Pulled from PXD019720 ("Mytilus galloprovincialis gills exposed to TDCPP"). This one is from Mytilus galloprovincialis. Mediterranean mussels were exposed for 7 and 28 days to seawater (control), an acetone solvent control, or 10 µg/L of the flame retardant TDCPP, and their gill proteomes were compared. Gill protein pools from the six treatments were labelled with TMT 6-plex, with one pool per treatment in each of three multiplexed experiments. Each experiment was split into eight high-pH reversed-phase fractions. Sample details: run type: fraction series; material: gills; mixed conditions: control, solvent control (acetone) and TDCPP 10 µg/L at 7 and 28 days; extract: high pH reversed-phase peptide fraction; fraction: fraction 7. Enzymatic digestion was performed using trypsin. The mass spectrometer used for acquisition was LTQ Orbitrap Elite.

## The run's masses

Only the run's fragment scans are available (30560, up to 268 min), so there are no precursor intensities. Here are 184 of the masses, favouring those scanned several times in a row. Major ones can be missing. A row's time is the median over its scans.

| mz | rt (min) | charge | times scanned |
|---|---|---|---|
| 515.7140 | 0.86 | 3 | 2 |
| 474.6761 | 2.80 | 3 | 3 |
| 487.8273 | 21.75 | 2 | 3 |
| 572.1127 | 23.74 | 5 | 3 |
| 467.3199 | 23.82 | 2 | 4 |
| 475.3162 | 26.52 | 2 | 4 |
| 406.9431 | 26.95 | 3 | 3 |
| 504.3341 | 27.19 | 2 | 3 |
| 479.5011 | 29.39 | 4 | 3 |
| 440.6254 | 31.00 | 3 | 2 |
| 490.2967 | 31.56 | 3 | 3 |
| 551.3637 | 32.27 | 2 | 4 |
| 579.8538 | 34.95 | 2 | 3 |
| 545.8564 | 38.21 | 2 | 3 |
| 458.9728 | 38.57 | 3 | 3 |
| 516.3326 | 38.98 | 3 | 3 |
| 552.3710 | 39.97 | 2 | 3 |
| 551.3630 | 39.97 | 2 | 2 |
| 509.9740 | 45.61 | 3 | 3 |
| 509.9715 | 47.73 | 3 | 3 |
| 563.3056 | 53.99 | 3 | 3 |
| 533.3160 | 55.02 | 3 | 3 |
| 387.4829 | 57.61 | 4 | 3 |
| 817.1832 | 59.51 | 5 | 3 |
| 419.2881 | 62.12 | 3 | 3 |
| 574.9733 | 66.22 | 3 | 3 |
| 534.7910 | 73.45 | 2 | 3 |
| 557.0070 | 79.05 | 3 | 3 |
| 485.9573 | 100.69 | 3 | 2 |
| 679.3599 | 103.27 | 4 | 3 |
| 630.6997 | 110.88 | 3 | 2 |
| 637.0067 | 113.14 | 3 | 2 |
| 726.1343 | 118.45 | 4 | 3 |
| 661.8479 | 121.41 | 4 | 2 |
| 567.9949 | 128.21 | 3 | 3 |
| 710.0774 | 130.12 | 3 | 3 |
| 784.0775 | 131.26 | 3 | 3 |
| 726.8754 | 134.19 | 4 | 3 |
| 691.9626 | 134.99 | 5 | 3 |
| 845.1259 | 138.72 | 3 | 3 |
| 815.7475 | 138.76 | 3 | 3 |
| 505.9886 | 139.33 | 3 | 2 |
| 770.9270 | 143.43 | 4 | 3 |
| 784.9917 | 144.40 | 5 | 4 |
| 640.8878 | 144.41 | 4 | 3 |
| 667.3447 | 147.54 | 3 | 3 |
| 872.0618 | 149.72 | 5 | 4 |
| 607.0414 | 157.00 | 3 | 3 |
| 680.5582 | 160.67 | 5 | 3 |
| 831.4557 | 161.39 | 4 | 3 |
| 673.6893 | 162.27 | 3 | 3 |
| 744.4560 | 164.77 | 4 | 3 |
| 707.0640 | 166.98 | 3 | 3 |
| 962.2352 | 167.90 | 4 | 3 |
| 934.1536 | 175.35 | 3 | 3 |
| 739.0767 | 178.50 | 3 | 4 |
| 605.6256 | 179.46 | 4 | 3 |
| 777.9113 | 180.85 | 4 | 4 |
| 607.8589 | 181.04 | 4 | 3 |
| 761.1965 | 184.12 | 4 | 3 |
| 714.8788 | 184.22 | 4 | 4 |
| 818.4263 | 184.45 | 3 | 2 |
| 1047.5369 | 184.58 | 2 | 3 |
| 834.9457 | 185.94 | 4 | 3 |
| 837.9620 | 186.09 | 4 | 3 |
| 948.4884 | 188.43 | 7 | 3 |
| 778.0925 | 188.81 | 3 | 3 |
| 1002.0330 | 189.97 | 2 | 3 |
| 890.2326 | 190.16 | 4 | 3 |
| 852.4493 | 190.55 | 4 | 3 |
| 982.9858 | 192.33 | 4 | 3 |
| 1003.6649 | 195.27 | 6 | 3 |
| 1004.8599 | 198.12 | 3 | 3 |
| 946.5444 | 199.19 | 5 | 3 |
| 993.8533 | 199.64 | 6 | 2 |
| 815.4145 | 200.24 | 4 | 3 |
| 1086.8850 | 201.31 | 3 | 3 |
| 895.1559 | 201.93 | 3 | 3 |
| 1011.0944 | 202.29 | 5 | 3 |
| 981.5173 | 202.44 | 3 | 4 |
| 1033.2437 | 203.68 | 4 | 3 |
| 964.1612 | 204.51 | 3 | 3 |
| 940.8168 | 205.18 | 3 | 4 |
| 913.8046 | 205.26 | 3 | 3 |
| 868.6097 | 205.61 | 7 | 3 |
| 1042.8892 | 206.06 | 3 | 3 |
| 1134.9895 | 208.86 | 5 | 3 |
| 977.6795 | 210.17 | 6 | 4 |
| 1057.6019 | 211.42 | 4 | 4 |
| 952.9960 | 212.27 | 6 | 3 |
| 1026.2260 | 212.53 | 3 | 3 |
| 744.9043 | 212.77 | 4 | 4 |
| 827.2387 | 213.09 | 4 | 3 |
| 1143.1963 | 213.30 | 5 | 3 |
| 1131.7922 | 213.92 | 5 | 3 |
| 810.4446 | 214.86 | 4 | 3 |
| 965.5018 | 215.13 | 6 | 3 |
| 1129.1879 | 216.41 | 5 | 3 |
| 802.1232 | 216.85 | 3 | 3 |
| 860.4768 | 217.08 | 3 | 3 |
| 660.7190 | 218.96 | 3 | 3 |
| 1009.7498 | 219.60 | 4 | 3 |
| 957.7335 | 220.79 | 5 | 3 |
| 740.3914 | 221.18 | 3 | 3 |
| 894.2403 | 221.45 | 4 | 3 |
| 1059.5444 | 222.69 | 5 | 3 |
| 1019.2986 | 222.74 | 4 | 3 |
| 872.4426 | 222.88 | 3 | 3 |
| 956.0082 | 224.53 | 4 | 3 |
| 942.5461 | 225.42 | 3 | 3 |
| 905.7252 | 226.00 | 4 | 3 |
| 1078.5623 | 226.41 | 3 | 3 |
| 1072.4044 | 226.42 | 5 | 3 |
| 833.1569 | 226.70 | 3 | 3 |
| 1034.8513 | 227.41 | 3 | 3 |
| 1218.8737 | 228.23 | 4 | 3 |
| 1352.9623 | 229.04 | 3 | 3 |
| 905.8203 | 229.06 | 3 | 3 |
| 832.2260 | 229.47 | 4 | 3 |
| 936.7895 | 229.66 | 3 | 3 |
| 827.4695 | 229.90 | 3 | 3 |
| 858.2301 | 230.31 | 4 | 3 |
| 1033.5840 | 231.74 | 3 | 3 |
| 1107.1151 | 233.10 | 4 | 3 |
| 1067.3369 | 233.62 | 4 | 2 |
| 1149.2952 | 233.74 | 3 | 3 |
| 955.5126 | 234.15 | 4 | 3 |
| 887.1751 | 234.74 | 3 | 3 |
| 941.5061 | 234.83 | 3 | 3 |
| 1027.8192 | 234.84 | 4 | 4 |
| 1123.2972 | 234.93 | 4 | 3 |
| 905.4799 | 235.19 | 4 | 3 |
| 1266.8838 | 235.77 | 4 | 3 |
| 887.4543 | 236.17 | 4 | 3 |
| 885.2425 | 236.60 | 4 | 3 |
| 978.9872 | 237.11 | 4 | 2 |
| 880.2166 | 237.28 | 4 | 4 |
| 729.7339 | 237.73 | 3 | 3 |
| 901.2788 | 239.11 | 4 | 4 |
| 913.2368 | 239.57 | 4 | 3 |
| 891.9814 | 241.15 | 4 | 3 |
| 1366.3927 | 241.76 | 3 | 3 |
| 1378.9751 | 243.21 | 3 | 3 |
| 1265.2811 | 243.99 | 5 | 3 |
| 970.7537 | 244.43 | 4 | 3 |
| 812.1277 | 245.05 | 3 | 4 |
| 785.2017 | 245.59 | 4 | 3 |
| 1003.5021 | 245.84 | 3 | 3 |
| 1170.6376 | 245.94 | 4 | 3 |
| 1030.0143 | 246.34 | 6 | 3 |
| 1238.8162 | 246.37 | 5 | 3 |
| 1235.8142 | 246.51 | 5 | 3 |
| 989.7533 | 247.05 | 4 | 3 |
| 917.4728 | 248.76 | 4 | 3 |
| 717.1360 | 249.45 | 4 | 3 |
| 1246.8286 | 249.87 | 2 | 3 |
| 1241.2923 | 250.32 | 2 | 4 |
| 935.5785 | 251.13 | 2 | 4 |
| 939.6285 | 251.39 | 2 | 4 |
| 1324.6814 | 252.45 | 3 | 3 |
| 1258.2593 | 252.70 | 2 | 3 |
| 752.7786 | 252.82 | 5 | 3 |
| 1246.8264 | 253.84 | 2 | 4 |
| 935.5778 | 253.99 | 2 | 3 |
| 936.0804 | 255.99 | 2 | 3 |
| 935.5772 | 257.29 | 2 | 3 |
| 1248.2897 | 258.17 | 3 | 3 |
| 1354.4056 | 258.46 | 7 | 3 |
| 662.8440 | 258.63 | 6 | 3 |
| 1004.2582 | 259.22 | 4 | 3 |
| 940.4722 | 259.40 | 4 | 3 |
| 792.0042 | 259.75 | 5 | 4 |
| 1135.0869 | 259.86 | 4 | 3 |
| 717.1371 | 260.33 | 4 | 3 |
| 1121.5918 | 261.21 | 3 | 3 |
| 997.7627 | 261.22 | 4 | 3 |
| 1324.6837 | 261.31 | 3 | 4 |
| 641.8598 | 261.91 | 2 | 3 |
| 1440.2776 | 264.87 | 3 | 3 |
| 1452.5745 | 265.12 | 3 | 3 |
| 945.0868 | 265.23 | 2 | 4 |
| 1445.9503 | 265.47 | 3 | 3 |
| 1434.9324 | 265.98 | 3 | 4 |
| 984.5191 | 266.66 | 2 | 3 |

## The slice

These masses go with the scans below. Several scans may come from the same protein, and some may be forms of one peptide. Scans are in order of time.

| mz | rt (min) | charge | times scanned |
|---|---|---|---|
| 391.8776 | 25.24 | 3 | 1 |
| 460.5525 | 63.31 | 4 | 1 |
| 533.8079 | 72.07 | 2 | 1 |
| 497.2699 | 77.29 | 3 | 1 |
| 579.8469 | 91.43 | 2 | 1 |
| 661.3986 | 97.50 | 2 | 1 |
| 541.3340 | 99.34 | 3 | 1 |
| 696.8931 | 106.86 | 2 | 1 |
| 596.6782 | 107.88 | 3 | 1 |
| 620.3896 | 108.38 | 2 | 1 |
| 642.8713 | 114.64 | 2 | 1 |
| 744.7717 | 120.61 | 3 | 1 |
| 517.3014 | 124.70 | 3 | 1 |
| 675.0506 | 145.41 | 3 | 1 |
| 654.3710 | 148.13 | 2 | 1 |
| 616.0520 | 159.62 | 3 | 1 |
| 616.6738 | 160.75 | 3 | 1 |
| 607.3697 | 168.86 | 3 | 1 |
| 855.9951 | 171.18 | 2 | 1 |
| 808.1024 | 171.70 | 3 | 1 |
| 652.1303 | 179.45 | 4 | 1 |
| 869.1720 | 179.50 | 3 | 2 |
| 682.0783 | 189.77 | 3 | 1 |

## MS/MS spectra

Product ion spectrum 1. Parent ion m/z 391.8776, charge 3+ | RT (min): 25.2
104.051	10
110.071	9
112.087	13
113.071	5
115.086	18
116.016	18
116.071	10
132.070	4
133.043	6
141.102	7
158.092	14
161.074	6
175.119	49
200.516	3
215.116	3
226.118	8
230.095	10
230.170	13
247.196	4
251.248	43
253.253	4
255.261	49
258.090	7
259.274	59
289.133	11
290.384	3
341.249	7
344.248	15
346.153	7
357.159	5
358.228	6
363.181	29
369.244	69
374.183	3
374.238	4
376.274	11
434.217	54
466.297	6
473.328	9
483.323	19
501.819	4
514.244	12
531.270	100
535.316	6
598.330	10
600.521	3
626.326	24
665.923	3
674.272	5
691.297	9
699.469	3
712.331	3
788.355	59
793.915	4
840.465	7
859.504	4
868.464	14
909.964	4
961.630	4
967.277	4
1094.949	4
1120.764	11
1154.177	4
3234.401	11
Assigned peaks: immonium M at 104.051, immonium R-NH3 at 112.087, immonium C(cam) at 133.043, y1-NH3 at 158.092, y1 at 175.119, internal-PAG at 226.118, internal-PC[Carbamidomethyl]-CO at 230.095, cleaved tag at 230.170, internal-PC[Carbamidomethyl] at 258.090, y2-NH3 at 289.133, y6(2+) at 346.153, internal-PAGM at 357.159, y3 at 363.181, y4 at 434.217, b2-NH3 at 466.297, b2 at 483.323, y5-NH3 at 514.244, y5 at 531.270, b3-NH3 at 626.326, y6-NH3 at 674.272, y6 at 691.297, y7 at 788.355, a6 at 840.465, b6 at 868.464
Candidate: [TMT6plex]-RPC[Carbamidomethyl]PAGMR (very high)

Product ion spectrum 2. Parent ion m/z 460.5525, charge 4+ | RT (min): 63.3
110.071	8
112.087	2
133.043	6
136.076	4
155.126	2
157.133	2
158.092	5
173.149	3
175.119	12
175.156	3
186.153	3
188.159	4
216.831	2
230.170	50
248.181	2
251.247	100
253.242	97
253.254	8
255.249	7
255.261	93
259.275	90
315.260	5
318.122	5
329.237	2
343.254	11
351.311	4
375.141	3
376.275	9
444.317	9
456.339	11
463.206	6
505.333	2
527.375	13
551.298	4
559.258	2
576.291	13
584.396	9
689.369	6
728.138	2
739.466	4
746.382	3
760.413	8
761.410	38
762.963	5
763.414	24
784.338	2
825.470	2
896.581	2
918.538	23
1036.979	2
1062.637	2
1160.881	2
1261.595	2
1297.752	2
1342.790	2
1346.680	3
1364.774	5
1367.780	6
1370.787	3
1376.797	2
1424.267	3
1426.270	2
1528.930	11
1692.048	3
Assigned peaks: nothing assigned
Candidate: unassigned

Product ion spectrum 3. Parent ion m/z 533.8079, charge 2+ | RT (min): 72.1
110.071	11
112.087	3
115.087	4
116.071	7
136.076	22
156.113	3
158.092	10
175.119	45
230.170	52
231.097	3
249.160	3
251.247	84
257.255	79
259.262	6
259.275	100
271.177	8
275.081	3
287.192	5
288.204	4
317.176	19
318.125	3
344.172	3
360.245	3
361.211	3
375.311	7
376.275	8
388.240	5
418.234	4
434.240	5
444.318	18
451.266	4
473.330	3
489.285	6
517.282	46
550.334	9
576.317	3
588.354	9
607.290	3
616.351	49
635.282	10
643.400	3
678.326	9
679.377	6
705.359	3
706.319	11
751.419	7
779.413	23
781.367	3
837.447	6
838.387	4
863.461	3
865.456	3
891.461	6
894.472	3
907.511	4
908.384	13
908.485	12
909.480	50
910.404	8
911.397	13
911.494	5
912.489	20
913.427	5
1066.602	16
Assigned peaks: immonium R-NH3 at 112.087, immonium Y at 136.076, y1-NH3 at 158.092, y1 at 175.119, cleaved tag at 230.170, y2-NH3 at 271.177, b1 at 287.192, y2 at 288.204, a2 at 360.245, b2 at 388.240, y3-NH3 at 434.240, y3 at 451.266, a3 at 489.285, b3 at 517.282, y4 at 550.334, a4 at 588.354, b4 at 616.351, y5 at 679.377, a5 at 751.419, b5 at 779.413, parent at 1066.602
Candidate: [TMT6plex]-GTEVYLR (high)

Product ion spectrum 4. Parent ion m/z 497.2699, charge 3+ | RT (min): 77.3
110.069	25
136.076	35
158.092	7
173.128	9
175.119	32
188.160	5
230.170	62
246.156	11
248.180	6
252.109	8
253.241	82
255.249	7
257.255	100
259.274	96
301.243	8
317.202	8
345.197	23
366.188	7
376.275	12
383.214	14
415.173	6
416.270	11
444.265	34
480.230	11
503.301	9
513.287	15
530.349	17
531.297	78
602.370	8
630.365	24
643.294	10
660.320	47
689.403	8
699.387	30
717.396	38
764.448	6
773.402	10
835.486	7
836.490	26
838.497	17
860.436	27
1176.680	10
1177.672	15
Assigned peaks: immonium H at 110.069, immonium Y at 136.076, y1-NH3 at 158.092, y1 at 175.119, cleaved tag at 230.170, y2 at 246.156, internal-NH at 252.109, a1 at 317.202, b1 at 345.197, y3-NH3 at 366.188, y3 at 383.214, internal-YNH at 415.173, a2 at 416.270, b2 at 444.265, y4-NH3 at 480.230, a3 at 503.301, b3-H2O at 513.287, b3 at 531.297, a4 at 602.370, b4 at 630.365, y5-NH3 at 643.294, y5 at 660.320, a5 at 689.403, b5-H2O at 699.387, b5 at 717.396, y6 at 773.402, y7 at 860.436
Candidate: [TMT6plex]-DVSVSLYNHAR (very high)

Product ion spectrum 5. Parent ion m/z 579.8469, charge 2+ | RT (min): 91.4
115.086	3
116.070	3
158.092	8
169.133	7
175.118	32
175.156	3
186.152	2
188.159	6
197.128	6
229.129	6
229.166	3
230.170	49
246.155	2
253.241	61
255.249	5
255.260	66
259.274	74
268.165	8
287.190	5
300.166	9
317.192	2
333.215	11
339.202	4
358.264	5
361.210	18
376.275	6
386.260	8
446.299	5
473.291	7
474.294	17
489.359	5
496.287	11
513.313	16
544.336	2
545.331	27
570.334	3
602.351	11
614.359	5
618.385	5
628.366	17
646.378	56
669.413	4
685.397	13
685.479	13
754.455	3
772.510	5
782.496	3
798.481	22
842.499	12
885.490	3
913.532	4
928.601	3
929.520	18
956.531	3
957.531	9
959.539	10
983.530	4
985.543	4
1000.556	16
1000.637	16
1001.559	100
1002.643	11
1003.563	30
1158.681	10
Assigned peaks: y1-NH3 at 158.092, y1 at 175.118, y2-NH3 at 229.129, cleaved tag at 230.170, y2 at 246.155, internal-PVA at 268.165, y3-NH3 at 300.166, y3 at 317.192, a1 at 333.215, internal-PVAA at 339.202, b1 at 361.210, a2 at 446.299, b2 at 474.294, y5-NH3 at 496.287, y5 at 513.313, b3 at 545.331, y6 at 614.359, a4 at 618.385, b4-H2O at 628.366, b4 at 646.378, y7 at 685.397, y8 at 798.481, b6 at 842.499, b7 at 913.532, parent at 1158.681
Candidate: [TMT6plex]-MLATPVAAR (very high)

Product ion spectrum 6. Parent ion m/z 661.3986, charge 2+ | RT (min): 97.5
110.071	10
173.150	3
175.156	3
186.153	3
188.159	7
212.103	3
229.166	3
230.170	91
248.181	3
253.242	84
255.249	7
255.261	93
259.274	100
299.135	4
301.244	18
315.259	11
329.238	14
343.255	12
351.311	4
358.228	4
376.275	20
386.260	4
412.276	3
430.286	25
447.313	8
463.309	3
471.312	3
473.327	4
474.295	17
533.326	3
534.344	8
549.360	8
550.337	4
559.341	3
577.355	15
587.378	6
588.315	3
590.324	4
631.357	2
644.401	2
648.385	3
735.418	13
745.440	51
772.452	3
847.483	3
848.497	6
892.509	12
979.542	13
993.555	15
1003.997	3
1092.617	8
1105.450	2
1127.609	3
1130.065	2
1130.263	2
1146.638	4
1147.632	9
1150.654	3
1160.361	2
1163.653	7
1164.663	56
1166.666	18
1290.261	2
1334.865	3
Assigned peaks: cleaved tag at 230.170, internal-PNS at 299.135, a1 at 301.244, b1 at 329.238, y1 at 376.275, b2-H2O at 412.276, b2 at 430.286, y2 at 447.313, y3 at 534.344, a3 at 549.360, b3-H2O at 559.341, b3 at 577.355, y4-NH3 at 631.357, y4 at 648.385, y5 at 745.440, y6 at 892.509, y7 at 993.555
Candidate: [TMT6plex]-VTFPNSAK[TMT6plex] (very high)

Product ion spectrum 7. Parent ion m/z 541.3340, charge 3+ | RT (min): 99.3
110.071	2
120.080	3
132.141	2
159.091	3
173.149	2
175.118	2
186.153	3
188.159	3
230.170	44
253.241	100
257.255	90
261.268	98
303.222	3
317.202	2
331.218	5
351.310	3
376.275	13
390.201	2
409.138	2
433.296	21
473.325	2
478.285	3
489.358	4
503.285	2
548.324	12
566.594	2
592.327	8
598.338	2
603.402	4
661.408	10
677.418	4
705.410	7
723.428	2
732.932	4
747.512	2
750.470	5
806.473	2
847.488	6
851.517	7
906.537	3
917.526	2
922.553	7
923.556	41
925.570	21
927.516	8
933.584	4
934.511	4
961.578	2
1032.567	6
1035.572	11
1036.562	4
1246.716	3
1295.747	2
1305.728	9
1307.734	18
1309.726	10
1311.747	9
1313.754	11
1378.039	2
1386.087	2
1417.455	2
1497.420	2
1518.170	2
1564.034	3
Assigned peaks: immonium W at 159.091, cleaved tag at 230.170, y1 at 376.275, y2 at 433.296, y3 at 548.324, y4 at 661.408, a3 at 747.512, y5 at 847.488, a4 at 933.584, y6 at 934.511, b4 at 961.578, y7 at 1035.572, b7 at 1246.716
Candidate: [TMT6plex]-K[TMT6plex]TSWLDGK[TMT6plex] (high)

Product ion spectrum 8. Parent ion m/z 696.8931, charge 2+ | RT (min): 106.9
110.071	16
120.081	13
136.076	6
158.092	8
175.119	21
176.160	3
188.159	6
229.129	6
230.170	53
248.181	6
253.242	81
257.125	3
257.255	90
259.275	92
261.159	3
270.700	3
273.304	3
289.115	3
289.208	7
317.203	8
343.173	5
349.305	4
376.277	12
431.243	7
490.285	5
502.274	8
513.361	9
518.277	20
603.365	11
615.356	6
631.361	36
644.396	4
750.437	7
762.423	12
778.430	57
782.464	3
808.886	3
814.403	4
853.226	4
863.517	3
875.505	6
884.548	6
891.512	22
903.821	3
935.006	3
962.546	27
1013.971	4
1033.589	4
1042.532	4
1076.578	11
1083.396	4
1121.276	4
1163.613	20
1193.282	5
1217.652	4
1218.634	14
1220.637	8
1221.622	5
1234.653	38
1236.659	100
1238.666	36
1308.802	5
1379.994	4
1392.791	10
Assigned peaks: immonium F at 120.081, y1-NH3 at 158.092, y1 at 175.119, y2-NH3 at 229.129, cleaved tag at 230.170, internal-AAN at 257.125, a1 at 289.208, b1 at 317.203, y3-NH3 at 343.173, b2 at 431.243, a3 at 490.285, y5 at 502.274, b3 at 518.277, a4 at 603.365, y6 at 615.356, b4 at 631.361, a5 at 750.437, y7 at 762.423, b5 at 778.430, a6 at 863.517, y8 at 875.505, b6 at 891.512, b7 at 962.546, b8 at 1033.589, y10 at 1076.578
Candidate: [TMT6plex]-SNSLFLAANAR (very high)

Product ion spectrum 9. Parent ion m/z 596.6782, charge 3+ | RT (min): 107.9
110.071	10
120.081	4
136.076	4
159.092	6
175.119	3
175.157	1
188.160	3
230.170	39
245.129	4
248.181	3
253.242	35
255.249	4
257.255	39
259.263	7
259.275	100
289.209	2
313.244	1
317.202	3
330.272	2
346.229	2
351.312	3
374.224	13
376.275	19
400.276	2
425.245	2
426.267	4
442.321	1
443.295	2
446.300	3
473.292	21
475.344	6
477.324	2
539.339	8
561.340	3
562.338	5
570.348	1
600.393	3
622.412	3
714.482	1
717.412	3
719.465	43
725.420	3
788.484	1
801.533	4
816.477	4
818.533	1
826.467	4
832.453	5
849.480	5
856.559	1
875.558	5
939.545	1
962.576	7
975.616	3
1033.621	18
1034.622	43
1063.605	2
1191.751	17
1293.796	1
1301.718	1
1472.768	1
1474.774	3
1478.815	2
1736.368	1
Assigned peaks: immonium Y at 136.076, immonium W at 159.092, cleaved tag at 230.170, y1 at 376.275, b6(2+) at 425.245, b2-NH3 at 426.267, b2 at 443.295, y2 at 539.339, y3 at 725.420, y4 at 826.467, b6-NH3 at 832.453, b6 at 849.480, y5 at 939.545, b7 at 962.576, b8 at 1063.605
Candidate: [TMT6plex]-GRPPPDITWYK[TMT6plex] (high)

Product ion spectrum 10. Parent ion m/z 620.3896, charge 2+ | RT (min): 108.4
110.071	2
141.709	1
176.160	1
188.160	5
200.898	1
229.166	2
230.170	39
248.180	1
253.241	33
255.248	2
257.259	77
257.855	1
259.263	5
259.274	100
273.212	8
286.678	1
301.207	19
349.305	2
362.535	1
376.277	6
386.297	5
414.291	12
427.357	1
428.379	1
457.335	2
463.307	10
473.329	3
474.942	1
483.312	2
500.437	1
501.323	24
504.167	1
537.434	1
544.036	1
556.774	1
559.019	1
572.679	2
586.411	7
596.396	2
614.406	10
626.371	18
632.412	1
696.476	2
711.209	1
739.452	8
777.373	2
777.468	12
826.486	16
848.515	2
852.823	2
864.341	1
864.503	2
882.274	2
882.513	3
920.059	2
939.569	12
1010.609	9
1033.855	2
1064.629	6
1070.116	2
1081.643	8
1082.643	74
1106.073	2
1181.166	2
Assigned peaks: cleaved tag at 230.170, a1 at 273.212, b1 at 301.207, y1 at 376.277, a2 at 386.297, b2 at 414.291, y2 at 463.307, a3 at 473.329, b3-H2O at 483.312, b3 at 501.323, a4 at 586.411, b4-H2O at 596.396, b4 at 614.406, y3 at 626.371, y4 at 739.452, b5 at 777.468, y5 at 826.486, b6 at 864.503, y6 at 939.569
Candidate: [TMT6plex]-ALSIYSK[TMT6plex] (high)

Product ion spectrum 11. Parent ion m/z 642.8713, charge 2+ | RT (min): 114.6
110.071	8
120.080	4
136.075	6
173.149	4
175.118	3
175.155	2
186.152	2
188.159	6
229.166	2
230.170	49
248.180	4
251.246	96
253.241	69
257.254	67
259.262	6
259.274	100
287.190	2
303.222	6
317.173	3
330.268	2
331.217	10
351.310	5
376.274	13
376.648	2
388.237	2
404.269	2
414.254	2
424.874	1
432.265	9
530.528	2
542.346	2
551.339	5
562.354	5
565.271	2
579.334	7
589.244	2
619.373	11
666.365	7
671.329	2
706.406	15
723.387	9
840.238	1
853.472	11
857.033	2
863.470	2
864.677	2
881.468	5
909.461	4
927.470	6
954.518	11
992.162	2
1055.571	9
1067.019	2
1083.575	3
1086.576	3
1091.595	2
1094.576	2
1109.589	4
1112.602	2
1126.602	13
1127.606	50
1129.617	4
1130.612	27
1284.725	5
Assigned peaks: immonium F at 120.080, cleaved tag at 230.170, a1 at 303.222, b1 at 331.217, y1 at 376.274, a2 at 404.269, b2-H2O at 414.254, b2 at 432.265, a3 at 551.339, y2 at 562.354, b3 at 579.334, y3 at 619.373, b4 at 666.365, y4 at 706.406, b5 at 723.387, y5 at 853.472, a6 at 881.468, b6 at 909.461, y6 at 954.518, parent at 1284.725
Candidate: [TMT6plex]-TTFSGWK[TMT6plex] (very high)

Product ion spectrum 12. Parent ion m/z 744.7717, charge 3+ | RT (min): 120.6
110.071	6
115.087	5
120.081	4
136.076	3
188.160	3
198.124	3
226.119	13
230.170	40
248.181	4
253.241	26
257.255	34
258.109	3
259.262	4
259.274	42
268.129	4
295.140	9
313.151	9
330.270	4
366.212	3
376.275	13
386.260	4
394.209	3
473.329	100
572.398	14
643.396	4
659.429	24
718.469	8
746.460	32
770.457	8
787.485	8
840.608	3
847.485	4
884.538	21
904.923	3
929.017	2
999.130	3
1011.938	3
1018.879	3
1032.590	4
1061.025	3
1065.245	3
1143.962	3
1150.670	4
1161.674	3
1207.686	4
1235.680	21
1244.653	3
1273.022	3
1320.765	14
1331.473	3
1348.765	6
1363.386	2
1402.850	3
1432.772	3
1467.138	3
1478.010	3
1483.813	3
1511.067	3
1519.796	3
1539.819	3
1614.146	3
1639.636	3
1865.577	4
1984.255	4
Assigned peaks: immonium F at 120.081, internal-PQ-CO at 198.124, internal-PQ at 226.119, cleaved tag at 230.170, b3-H2O at 258.109, internal-PQS-H2O at 295.140, internal-PQS at 313.151, y1 at 376.275, y2 at 473.329, y3 at 572.398, internal-K[TMT6plex]PTS at 643.396, y4 at 659.429, a5 at 718.469, b5 at 746.460, y5-NH3 at 770.457, y5 at 787.485, y6 at 884.538, b16(2+) at 929.017, a10 at 1207.686, b10 at 1235.680, a11 at 1320.765, b11 at 1348.765
Candidate: SSTIK[TMT6plex]PTSFGLPQSVPK[TMT6plex] (very high)

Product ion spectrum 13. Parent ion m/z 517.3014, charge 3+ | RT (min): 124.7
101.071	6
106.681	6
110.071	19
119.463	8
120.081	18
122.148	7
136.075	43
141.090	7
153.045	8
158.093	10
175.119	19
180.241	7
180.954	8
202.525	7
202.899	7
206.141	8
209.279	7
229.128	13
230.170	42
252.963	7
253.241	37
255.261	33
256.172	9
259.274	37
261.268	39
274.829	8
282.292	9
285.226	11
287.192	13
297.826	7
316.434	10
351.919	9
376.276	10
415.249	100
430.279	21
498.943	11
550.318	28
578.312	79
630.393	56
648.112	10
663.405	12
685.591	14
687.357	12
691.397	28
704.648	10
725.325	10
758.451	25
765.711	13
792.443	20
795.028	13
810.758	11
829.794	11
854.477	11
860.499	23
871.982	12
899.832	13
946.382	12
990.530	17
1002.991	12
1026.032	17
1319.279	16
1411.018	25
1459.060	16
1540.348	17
Assigned peaks: immonium Q at 101.071, immonium Y at 136.075, y1-NH3 at 158.093, y1 at 175.119, y2-NH3 at 229.128, cleaved tag at 230.170, b1 at 287.192, b2 at 415.249, y4 at 430.279, a3 at 550.318, b3 at 578.312, y6 at 630.393, a4 at 663.405, b4 at 691.397, y7 at 758.451, b5 at 792.443
Candidate: [TMT6plex]-GQYLTQSLAIAR (very high)

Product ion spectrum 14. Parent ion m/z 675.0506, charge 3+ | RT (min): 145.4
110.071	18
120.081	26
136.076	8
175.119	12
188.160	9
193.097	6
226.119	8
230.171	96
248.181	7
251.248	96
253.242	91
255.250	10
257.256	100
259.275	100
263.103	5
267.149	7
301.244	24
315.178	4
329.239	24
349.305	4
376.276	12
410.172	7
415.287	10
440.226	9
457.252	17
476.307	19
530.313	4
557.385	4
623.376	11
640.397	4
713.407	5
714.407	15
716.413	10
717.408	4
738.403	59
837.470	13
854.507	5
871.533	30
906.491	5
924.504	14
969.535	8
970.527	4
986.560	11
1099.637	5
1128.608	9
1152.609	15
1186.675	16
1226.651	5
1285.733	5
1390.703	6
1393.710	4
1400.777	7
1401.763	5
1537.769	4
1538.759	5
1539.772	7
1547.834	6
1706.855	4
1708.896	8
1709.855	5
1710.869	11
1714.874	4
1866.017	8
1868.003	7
Assigned peaks: immonium F at 120.081, y1 at 175.119, cleaved tag at 230.171, a1 at 301.244, b1 at 329.239, internal-FFD at 410.172, y4-NH3 at 440.226, y4 at 457.252, b2 at 476.307, internal-DGK[TMT6plex] at 530.313, b3 at 623.376, internal-GK[TMT6plex]PQ at 640.397, b4 at 738.403, b5 at 837.470, y6-NH3 at 854.507, y6 at 871.533, b6-H2O at 906.491, b6 at 924.504, y7-NH3 at 969.535, y7 at 986.560, y8 at 1099.637, b8 at 1152.609, y9 at 1186.675, y10 at 1285.733, y11 at 1400.777, y12 at 1547.834
Candidate: [TMT6plex]-VFFDVSIDGK[TMT6plex]PQGR (very high)

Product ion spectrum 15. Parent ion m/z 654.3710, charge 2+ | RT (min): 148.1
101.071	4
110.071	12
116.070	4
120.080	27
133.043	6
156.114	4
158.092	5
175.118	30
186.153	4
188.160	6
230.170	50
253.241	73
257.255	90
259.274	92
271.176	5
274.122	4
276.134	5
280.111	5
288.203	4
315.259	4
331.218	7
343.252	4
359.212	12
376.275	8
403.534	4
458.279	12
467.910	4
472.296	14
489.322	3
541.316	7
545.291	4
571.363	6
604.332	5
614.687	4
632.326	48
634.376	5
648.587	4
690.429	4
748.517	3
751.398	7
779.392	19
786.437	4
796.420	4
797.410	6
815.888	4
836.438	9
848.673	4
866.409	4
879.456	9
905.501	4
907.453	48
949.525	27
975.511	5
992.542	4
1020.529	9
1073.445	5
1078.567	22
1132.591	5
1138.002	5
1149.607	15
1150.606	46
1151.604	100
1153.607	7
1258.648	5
Assigned peaks: immonium Q at 101.071, immonium F at 120.080, immonium C(cam) at 133.043, y1-NH3 at 158.092, y1 at 175.118, cleaved tag at 230.170, y2-NH3 at 271.176, y2 at 288.203, a1 at 331.218, b1 at 359.212, b2 at 472.296, a3 at 604.332, b3 at 632.326, a4 at 751.398, b4 at 779.392, y6 at 836.438, a5 at 879.456, b5 at 907.453, y7 at 949.525, a6 at 992.542, b6 at 1020.529
Candidate: [TMT6plex]-ELC[Carbamidomethyl]FQILR (very high)

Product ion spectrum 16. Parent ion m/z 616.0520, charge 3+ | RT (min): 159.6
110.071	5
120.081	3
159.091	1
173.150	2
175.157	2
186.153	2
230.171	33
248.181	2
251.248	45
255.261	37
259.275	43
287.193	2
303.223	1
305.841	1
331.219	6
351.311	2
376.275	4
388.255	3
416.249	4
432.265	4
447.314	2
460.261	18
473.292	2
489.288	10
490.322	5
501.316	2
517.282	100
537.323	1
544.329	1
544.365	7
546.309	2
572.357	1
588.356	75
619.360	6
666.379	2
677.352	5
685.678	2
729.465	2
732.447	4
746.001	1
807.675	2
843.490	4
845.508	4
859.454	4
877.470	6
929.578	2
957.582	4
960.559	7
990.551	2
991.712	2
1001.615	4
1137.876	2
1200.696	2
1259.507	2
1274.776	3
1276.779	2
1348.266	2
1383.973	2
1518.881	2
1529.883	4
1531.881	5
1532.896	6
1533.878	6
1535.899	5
Assigned peaks: immonium W at 159.091, cleaved tag at 230.171, y1 at 376.275, a1 at 388.255, b1 at 416.249, y2-NH3 at 473.292, y2 at 490.322, b4(2+) at 501.316, y3 at 619.360, y4 at 732.447, y6 at 960.559, b4 at 1001.615
Candidate: [TMT6plex]-WLK[TMT6plex]DIIENK[TMT6plex] (high)

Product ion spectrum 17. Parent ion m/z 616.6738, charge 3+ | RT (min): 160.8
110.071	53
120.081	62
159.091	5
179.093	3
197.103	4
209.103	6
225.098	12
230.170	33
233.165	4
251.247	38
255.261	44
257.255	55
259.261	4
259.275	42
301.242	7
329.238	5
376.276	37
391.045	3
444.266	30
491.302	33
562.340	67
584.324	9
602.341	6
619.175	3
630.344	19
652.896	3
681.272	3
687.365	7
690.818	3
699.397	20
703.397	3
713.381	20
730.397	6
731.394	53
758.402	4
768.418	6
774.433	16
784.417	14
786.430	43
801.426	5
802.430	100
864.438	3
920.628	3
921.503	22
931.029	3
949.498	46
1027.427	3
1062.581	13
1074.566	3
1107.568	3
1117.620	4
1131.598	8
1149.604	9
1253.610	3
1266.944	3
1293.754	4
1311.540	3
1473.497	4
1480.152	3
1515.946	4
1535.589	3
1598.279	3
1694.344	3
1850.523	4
Assigned peaks: immonium H at 110.071, immonium F at 120.081, immonium W at 159.091, internal-SH-CO at 197.103, internal-HA at 209.103, internal-SH at 225.098, cleaved tag at 230.170, a1 at 301.242, b1 at 329.238, y1 at 376.276, b2 at 444.266, y2 at 491.302, y3 at 562.340, b3 at 630.344, y4 at 699.397, a4 at 703.397, b4-H2O at 713.381, b4 at 731.394, y5-H2O at 768.418, a5 at 774.433, b5-H2O at 784.417, y5 at 786.430, b5 at 802.430, a6 at 921.503, b6 at 949.498, b7 at 1062.581, y8 at 1117.620, b8-H2O at 1131.598, b8 at 1149.604
Candidate: [TMT6plex]-VDWTAFISHADK[TMT6plex] (very high)

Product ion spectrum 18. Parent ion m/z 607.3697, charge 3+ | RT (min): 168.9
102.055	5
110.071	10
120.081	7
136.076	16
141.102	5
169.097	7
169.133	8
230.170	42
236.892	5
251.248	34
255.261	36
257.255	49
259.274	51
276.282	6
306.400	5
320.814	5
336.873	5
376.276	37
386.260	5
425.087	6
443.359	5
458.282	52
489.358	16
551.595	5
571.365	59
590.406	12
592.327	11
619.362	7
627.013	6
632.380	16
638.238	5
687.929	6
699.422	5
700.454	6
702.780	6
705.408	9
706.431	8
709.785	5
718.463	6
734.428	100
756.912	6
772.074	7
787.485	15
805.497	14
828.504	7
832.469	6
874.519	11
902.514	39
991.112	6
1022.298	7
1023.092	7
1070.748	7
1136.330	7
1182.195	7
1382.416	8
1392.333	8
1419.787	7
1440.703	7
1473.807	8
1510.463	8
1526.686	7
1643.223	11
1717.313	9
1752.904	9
Assigned peaks: immonium Y at 136.076, internal-PA-CO at 141.102, internal-PA at 169.097, cleaved tag at 230.170, y1 at 376.276, b2 at 458.282, y2 at 489.358, b3 at 571.365, y3 at 590.406, y4-H2O at 700.454, a4 at 706.431, y4 at 718.463, b4 at 734.428, y5-H2O at 787.485, y5 at 805.497, a6 at 874.519, b6 at 902.514
Candidate: [TMT6plex]-LDIYPAISQTIK[TMT6plex] (very high)

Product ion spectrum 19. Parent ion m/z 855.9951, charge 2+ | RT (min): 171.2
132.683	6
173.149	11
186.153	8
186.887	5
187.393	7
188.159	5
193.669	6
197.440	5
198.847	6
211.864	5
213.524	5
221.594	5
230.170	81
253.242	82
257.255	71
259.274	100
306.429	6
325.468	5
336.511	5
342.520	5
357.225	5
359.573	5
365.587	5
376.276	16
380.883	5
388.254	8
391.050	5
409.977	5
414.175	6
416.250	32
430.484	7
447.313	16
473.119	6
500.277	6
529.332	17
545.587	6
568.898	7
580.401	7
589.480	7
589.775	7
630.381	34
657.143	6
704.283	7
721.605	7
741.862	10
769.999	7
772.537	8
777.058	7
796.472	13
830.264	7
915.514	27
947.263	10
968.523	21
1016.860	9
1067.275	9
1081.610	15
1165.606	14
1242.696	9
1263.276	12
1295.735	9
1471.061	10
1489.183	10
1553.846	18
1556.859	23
Assigned peaks: cleaved tag at 230.170, y1 at 376.276, a1 at 388.254, b1 at 416.250, y2 at 447.313, b2 at 529.332, b3 at 630.381, y5 at 796.472, b6 at 915.514, y7 at 968.523, y8 at 1081.610, b8 at 1165.606, y10 at 1295.735
Candidate: [TMT6plex]-WLTIGDYSVAK[TMT6plex] (very high)

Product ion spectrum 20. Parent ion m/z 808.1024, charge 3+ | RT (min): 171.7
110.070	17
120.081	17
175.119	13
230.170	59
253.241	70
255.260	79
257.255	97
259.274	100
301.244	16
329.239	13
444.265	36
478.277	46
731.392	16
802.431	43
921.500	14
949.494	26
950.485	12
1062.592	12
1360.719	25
Against scan 17, the neutral mass is about 574.29 Da heavier. Recurring here: that scan's b1, b2, b4, b5, b6 and b7. Moved by the same mass: scan 17's y5 to 1360.719 (y10 here).
Assigned peaks: immonium H at 110.070, immonium F at 120.081, y1 at 175.119, cleaved tag at 230.170, a1 at 301.244, b1 at 329.239, b2 at 444.265, y4 at 478.277, b4 at 731.392, b5 at 802.431, a6 at 921.500, b6 at 949.494, b7 at 1062.592, y10 at 1360.719
Candidate: [TMT6plex]-VDWTAFISHADK[TMT6plex]DVGFR (very high)

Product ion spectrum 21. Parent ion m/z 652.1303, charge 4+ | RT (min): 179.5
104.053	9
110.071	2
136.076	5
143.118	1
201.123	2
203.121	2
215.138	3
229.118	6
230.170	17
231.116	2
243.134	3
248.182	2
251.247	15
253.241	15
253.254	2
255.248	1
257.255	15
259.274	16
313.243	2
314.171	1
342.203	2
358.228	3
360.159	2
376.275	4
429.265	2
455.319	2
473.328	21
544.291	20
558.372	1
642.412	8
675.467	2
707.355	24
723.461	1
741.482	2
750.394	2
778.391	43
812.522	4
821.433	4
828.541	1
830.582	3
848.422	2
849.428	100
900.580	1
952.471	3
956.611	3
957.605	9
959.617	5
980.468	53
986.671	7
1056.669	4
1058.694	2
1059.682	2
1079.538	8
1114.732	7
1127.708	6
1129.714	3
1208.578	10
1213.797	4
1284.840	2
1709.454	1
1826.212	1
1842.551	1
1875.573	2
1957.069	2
Assigned peaks: immonium M at 104.053, immonium Y at 136.076, internal-VE-CO at 201.123, internal-MV-CO at 203.121, internal-EL-CO at 215.138, internal-VE at 229.118, cleaved tag at 230.170, internal-MV at 231.116, internal-EL at 243.134, internal-ELA at 314.171, internal-VEL at 342.203, b1 at 358.228, internal-MVE at 360.159, y1 at 376.275, b2 at 429.265, y2-H2O at 455.319, y2 at 473.328, b3 at 544.291, b4 at 707.355, a5 at 750.394, b5 at 778.391, a6 at 821.433, y3 at 830.582, b6 at 849.428, a7 at 952.471, b7 at 980.468, y5 at 986.671, b8 at 1079.538, y7 at 1114.732, b9 at 1208.578, y8 at 1213.797, y9 at 1284.840
Candidate: [TMT6plex]-QADYAAMVELAVGAGVK[TMT6plex]PK[TMT6plex] (very high)

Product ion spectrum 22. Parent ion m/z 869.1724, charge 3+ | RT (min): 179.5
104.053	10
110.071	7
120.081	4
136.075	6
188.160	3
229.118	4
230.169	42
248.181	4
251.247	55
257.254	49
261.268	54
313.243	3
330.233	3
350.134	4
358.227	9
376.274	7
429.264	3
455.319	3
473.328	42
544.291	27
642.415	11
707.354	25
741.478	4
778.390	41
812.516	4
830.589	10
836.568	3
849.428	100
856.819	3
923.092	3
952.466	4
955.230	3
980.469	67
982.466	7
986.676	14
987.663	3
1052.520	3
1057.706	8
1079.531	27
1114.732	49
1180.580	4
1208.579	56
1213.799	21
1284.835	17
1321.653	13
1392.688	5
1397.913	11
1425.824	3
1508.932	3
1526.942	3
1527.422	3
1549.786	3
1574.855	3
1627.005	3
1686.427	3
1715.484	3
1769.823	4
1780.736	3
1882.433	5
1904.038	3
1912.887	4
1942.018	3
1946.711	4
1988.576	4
Same neutral mass as scan 21, at another charge and at about the same time. Recurring here: that scan's b9, y1, y2, y3, y5, y7, y8 and y9.
Assigned peaks: immonium M at 104.053, immonium Y at 136.075, internal-VE at 229.118, cleaved tag at 230.169, a1 at 330.233, internal-ADY at 350.134, b1 at 358.227, y1 at 376.274, b2 at 429.264, y2-H2O at 455.319, y2 at 473.328, b3 at 544.291, b4 at 707.354, b5 at 778.390, y3 at 830.589, b6 at 849.428, a7 at 952.466, b7 at 980.469, y5 at 986.676, y6 at 1057.706, b8 at 1079.531, y7 at 1114.732, a9 at 1180.580, b9 at 1208.579, y8 at 1213.799, y9 at 1284.835, b10 at 1321.653, b11 at 1392.688, y10 at 1397.913
Candidate: [TMT6plex]-QADYAAMVELAVGAGVK[TMT6plex]PK[TMT6plex] (very high)

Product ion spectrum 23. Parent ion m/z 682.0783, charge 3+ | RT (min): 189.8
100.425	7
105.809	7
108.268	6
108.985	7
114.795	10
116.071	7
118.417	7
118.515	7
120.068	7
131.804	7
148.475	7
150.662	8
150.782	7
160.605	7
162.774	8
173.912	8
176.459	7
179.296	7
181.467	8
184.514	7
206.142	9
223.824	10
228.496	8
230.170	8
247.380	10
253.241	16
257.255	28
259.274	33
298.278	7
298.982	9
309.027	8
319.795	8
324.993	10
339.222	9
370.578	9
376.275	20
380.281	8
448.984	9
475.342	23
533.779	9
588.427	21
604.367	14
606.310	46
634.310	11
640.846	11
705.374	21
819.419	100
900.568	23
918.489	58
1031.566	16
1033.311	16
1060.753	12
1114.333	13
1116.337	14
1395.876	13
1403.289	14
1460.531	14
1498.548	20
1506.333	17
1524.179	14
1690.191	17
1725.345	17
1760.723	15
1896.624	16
Assigned peaks: cleaved tag at 230.170, y1 at 376.275, y2 at 475.342, y3 at 588.427, b3 at 606.310, b4 at 705.374, b5 at 819.419, y6 at 900.568, b6 at 918.489, b7 at 1031.566
Candidate: [TMT6plex]-NFDVNVLLPSQIVK[TMT6plex] (very high)

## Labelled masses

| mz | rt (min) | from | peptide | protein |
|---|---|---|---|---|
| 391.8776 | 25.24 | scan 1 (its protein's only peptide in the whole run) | [TMT6plex]-RPC[Carbamidomethyl]PAGMR | Uncharacterized protein (A0A8B6CMI3) (rests on one peptide) |
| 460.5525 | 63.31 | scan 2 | unlabelled | - |
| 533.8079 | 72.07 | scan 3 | [TMT6plex]-GTEVYLR | MgC1q44 |
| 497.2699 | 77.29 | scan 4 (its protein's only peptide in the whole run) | [TMT6plex]-DVSVSLYNHAR | Sulfotransferase domain-containing protein (A0A8B6GPR0) (rests on one peptide) |
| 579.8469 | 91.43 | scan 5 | [TMT6plex]-MLATPVAAR | ATP synthase F(0) complex subunit e, mitochondrial (A0A8B6H2X2) |
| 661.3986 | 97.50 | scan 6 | [TMT6plex]-VTFPNSAK[TMT6plex] | DUF4200 domain-containing protein (A0A8B6DXH9) |
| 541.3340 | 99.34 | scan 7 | [TMT6plex]-K[TMT6plex]TSWLDGK[TMT6plex] | Peptidyl-prolyl cis-trans isomerase (A0A8B6FTW5) |
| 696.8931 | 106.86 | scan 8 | [TMT6plex]-SNSLFLAANAR | Acetyl-CoA hydrolase (A0A8B6CDR5) |
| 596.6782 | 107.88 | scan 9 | [TMT6plex]-GRPPPDITWYK[TMT6plex] | Hemicentin (A0A8B6D6P0) |
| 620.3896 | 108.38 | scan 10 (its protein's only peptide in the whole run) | [TMT6plex]-ALSIYSK[TMT6plex] | Thiaminase-2/PQQC domain-containing protein (A0A3L5TT42) (rests on one peptide) |
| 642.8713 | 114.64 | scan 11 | [TMT6plex]-TTFSGWK[TMT6plex] | MgC1q44 |
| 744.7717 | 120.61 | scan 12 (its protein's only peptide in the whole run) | SSTIK[TMT6plex]PTSFGLPQSVPK[TMT6plex] | Sperm-associated antigen 1 (A0A8B6DFC3) (rests on one peptide) |
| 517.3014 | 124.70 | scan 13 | [TMT6plex]-GQYLTQSLAIAR | Prostaglandin-H2 D-isomerase / glutathione transferase (A0A8B6GEG5) |
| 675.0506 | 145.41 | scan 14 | [TMT6plex]-VFFDVSIDGK[TMT6plex]PQGR | Peptidyl-prolyl cis-trans isomerase (A0A8B6FTW5) |
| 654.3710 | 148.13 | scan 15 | [TMT6plex]-ELC[Carbamidomethyl]FQILR | Collagen, type IX, alpha (A0A8B6GDL1) |
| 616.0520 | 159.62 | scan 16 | [TMT6plex]-WLK[TMT6plex]DIIENK[TMT6plex] | A-kinase anchor protein 14 (A0A8B6G407) |
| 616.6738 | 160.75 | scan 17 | [TMT6plex]-VDWTAFISHADK[TMT6plex] | Collagen, type IX, alpha (A0A8B6GDL1) |
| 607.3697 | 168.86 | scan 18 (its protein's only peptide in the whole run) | [TMT6plex]-LDIYPAISQTIK[TMT6plex] | Heparan sulfate proteoglycan 2 (Perlecan) (A0A8B6D4G6) (rests on one peptide) |
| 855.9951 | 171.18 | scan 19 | [TMT6plex]-WLTIGDYSVAK[TMT6plex] | A-kinase anchor protein 14 (A0A8B6G407) |
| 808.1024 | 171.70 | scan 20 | [TMT6plex]-VDWTAFISHADK[TMT6plex]DVGFR | Collagen, type IX, alpha (A0A8B6GDL1) |
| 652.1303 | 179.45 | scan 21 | [TMT6plex]-QADYAAMVELAVGAGVK[TMT6plex]PK[TMT6plex] | ATP synthase F(0) complex subunit e, mitochondrial (A0A8B6H2X2) |
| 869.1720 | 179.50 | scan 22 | [TMT6plex]-QADYAAMVELAVGAGVK[TMT6plex]PK[TMT6plex] | ATP synthase F(0) complex subunit e, mitochondrial (A0A8B6H2X2) |
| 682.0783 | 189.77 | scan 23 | [TMT6plex]-NFDVNVLLPSQIVK[TMT6plex] | Hemicentin (A0A8B6D6P0) |

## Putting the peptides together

- Scans 3 and 11: 2 peptides of Putative C1q domain containing protein MgC1q44 (MgC1q44, F0V481). These scans cover residues 181-187 and 205-211 of its 214 residues.
- Scans 5, 21 and 22: 2 peptides of ATP synthase F(0) complex subunit e, mitochondrial (MGAL_10B020123, A0A8B6H2X2). These scans cover residues 1-9 and 65-83 of its 97 residues.
- Scans 7 and 14: 2 peptides of Peptidyl-prolyl cis-trans isomerase (MGAL_10B044806, A0A8B6FTW5). These scans cover residues 33-46 and 145-152 of its 209 residues.
- Scans 9 and 23: 2 peptides of Hemicentin (MGAL_10B080493, A0A8B6D6P0). These scans cover residues 641-654 and 857-867 of its 2015 residues.
- Scans 15, 17 and 20: 3 peptides of Collagen, type IX, alpha (MGAL_10B012587, A0A8B6GDL1). These scans cover residues 741-757 and 834-841 of its 1000 residues.
- Scans 16 and 19: 2 peptides of A-kinase anchor protein 14 (MGAL_10B037003, A0A8B6G407). These scans cover residues 67-77 and 175-183 of its 192 residues.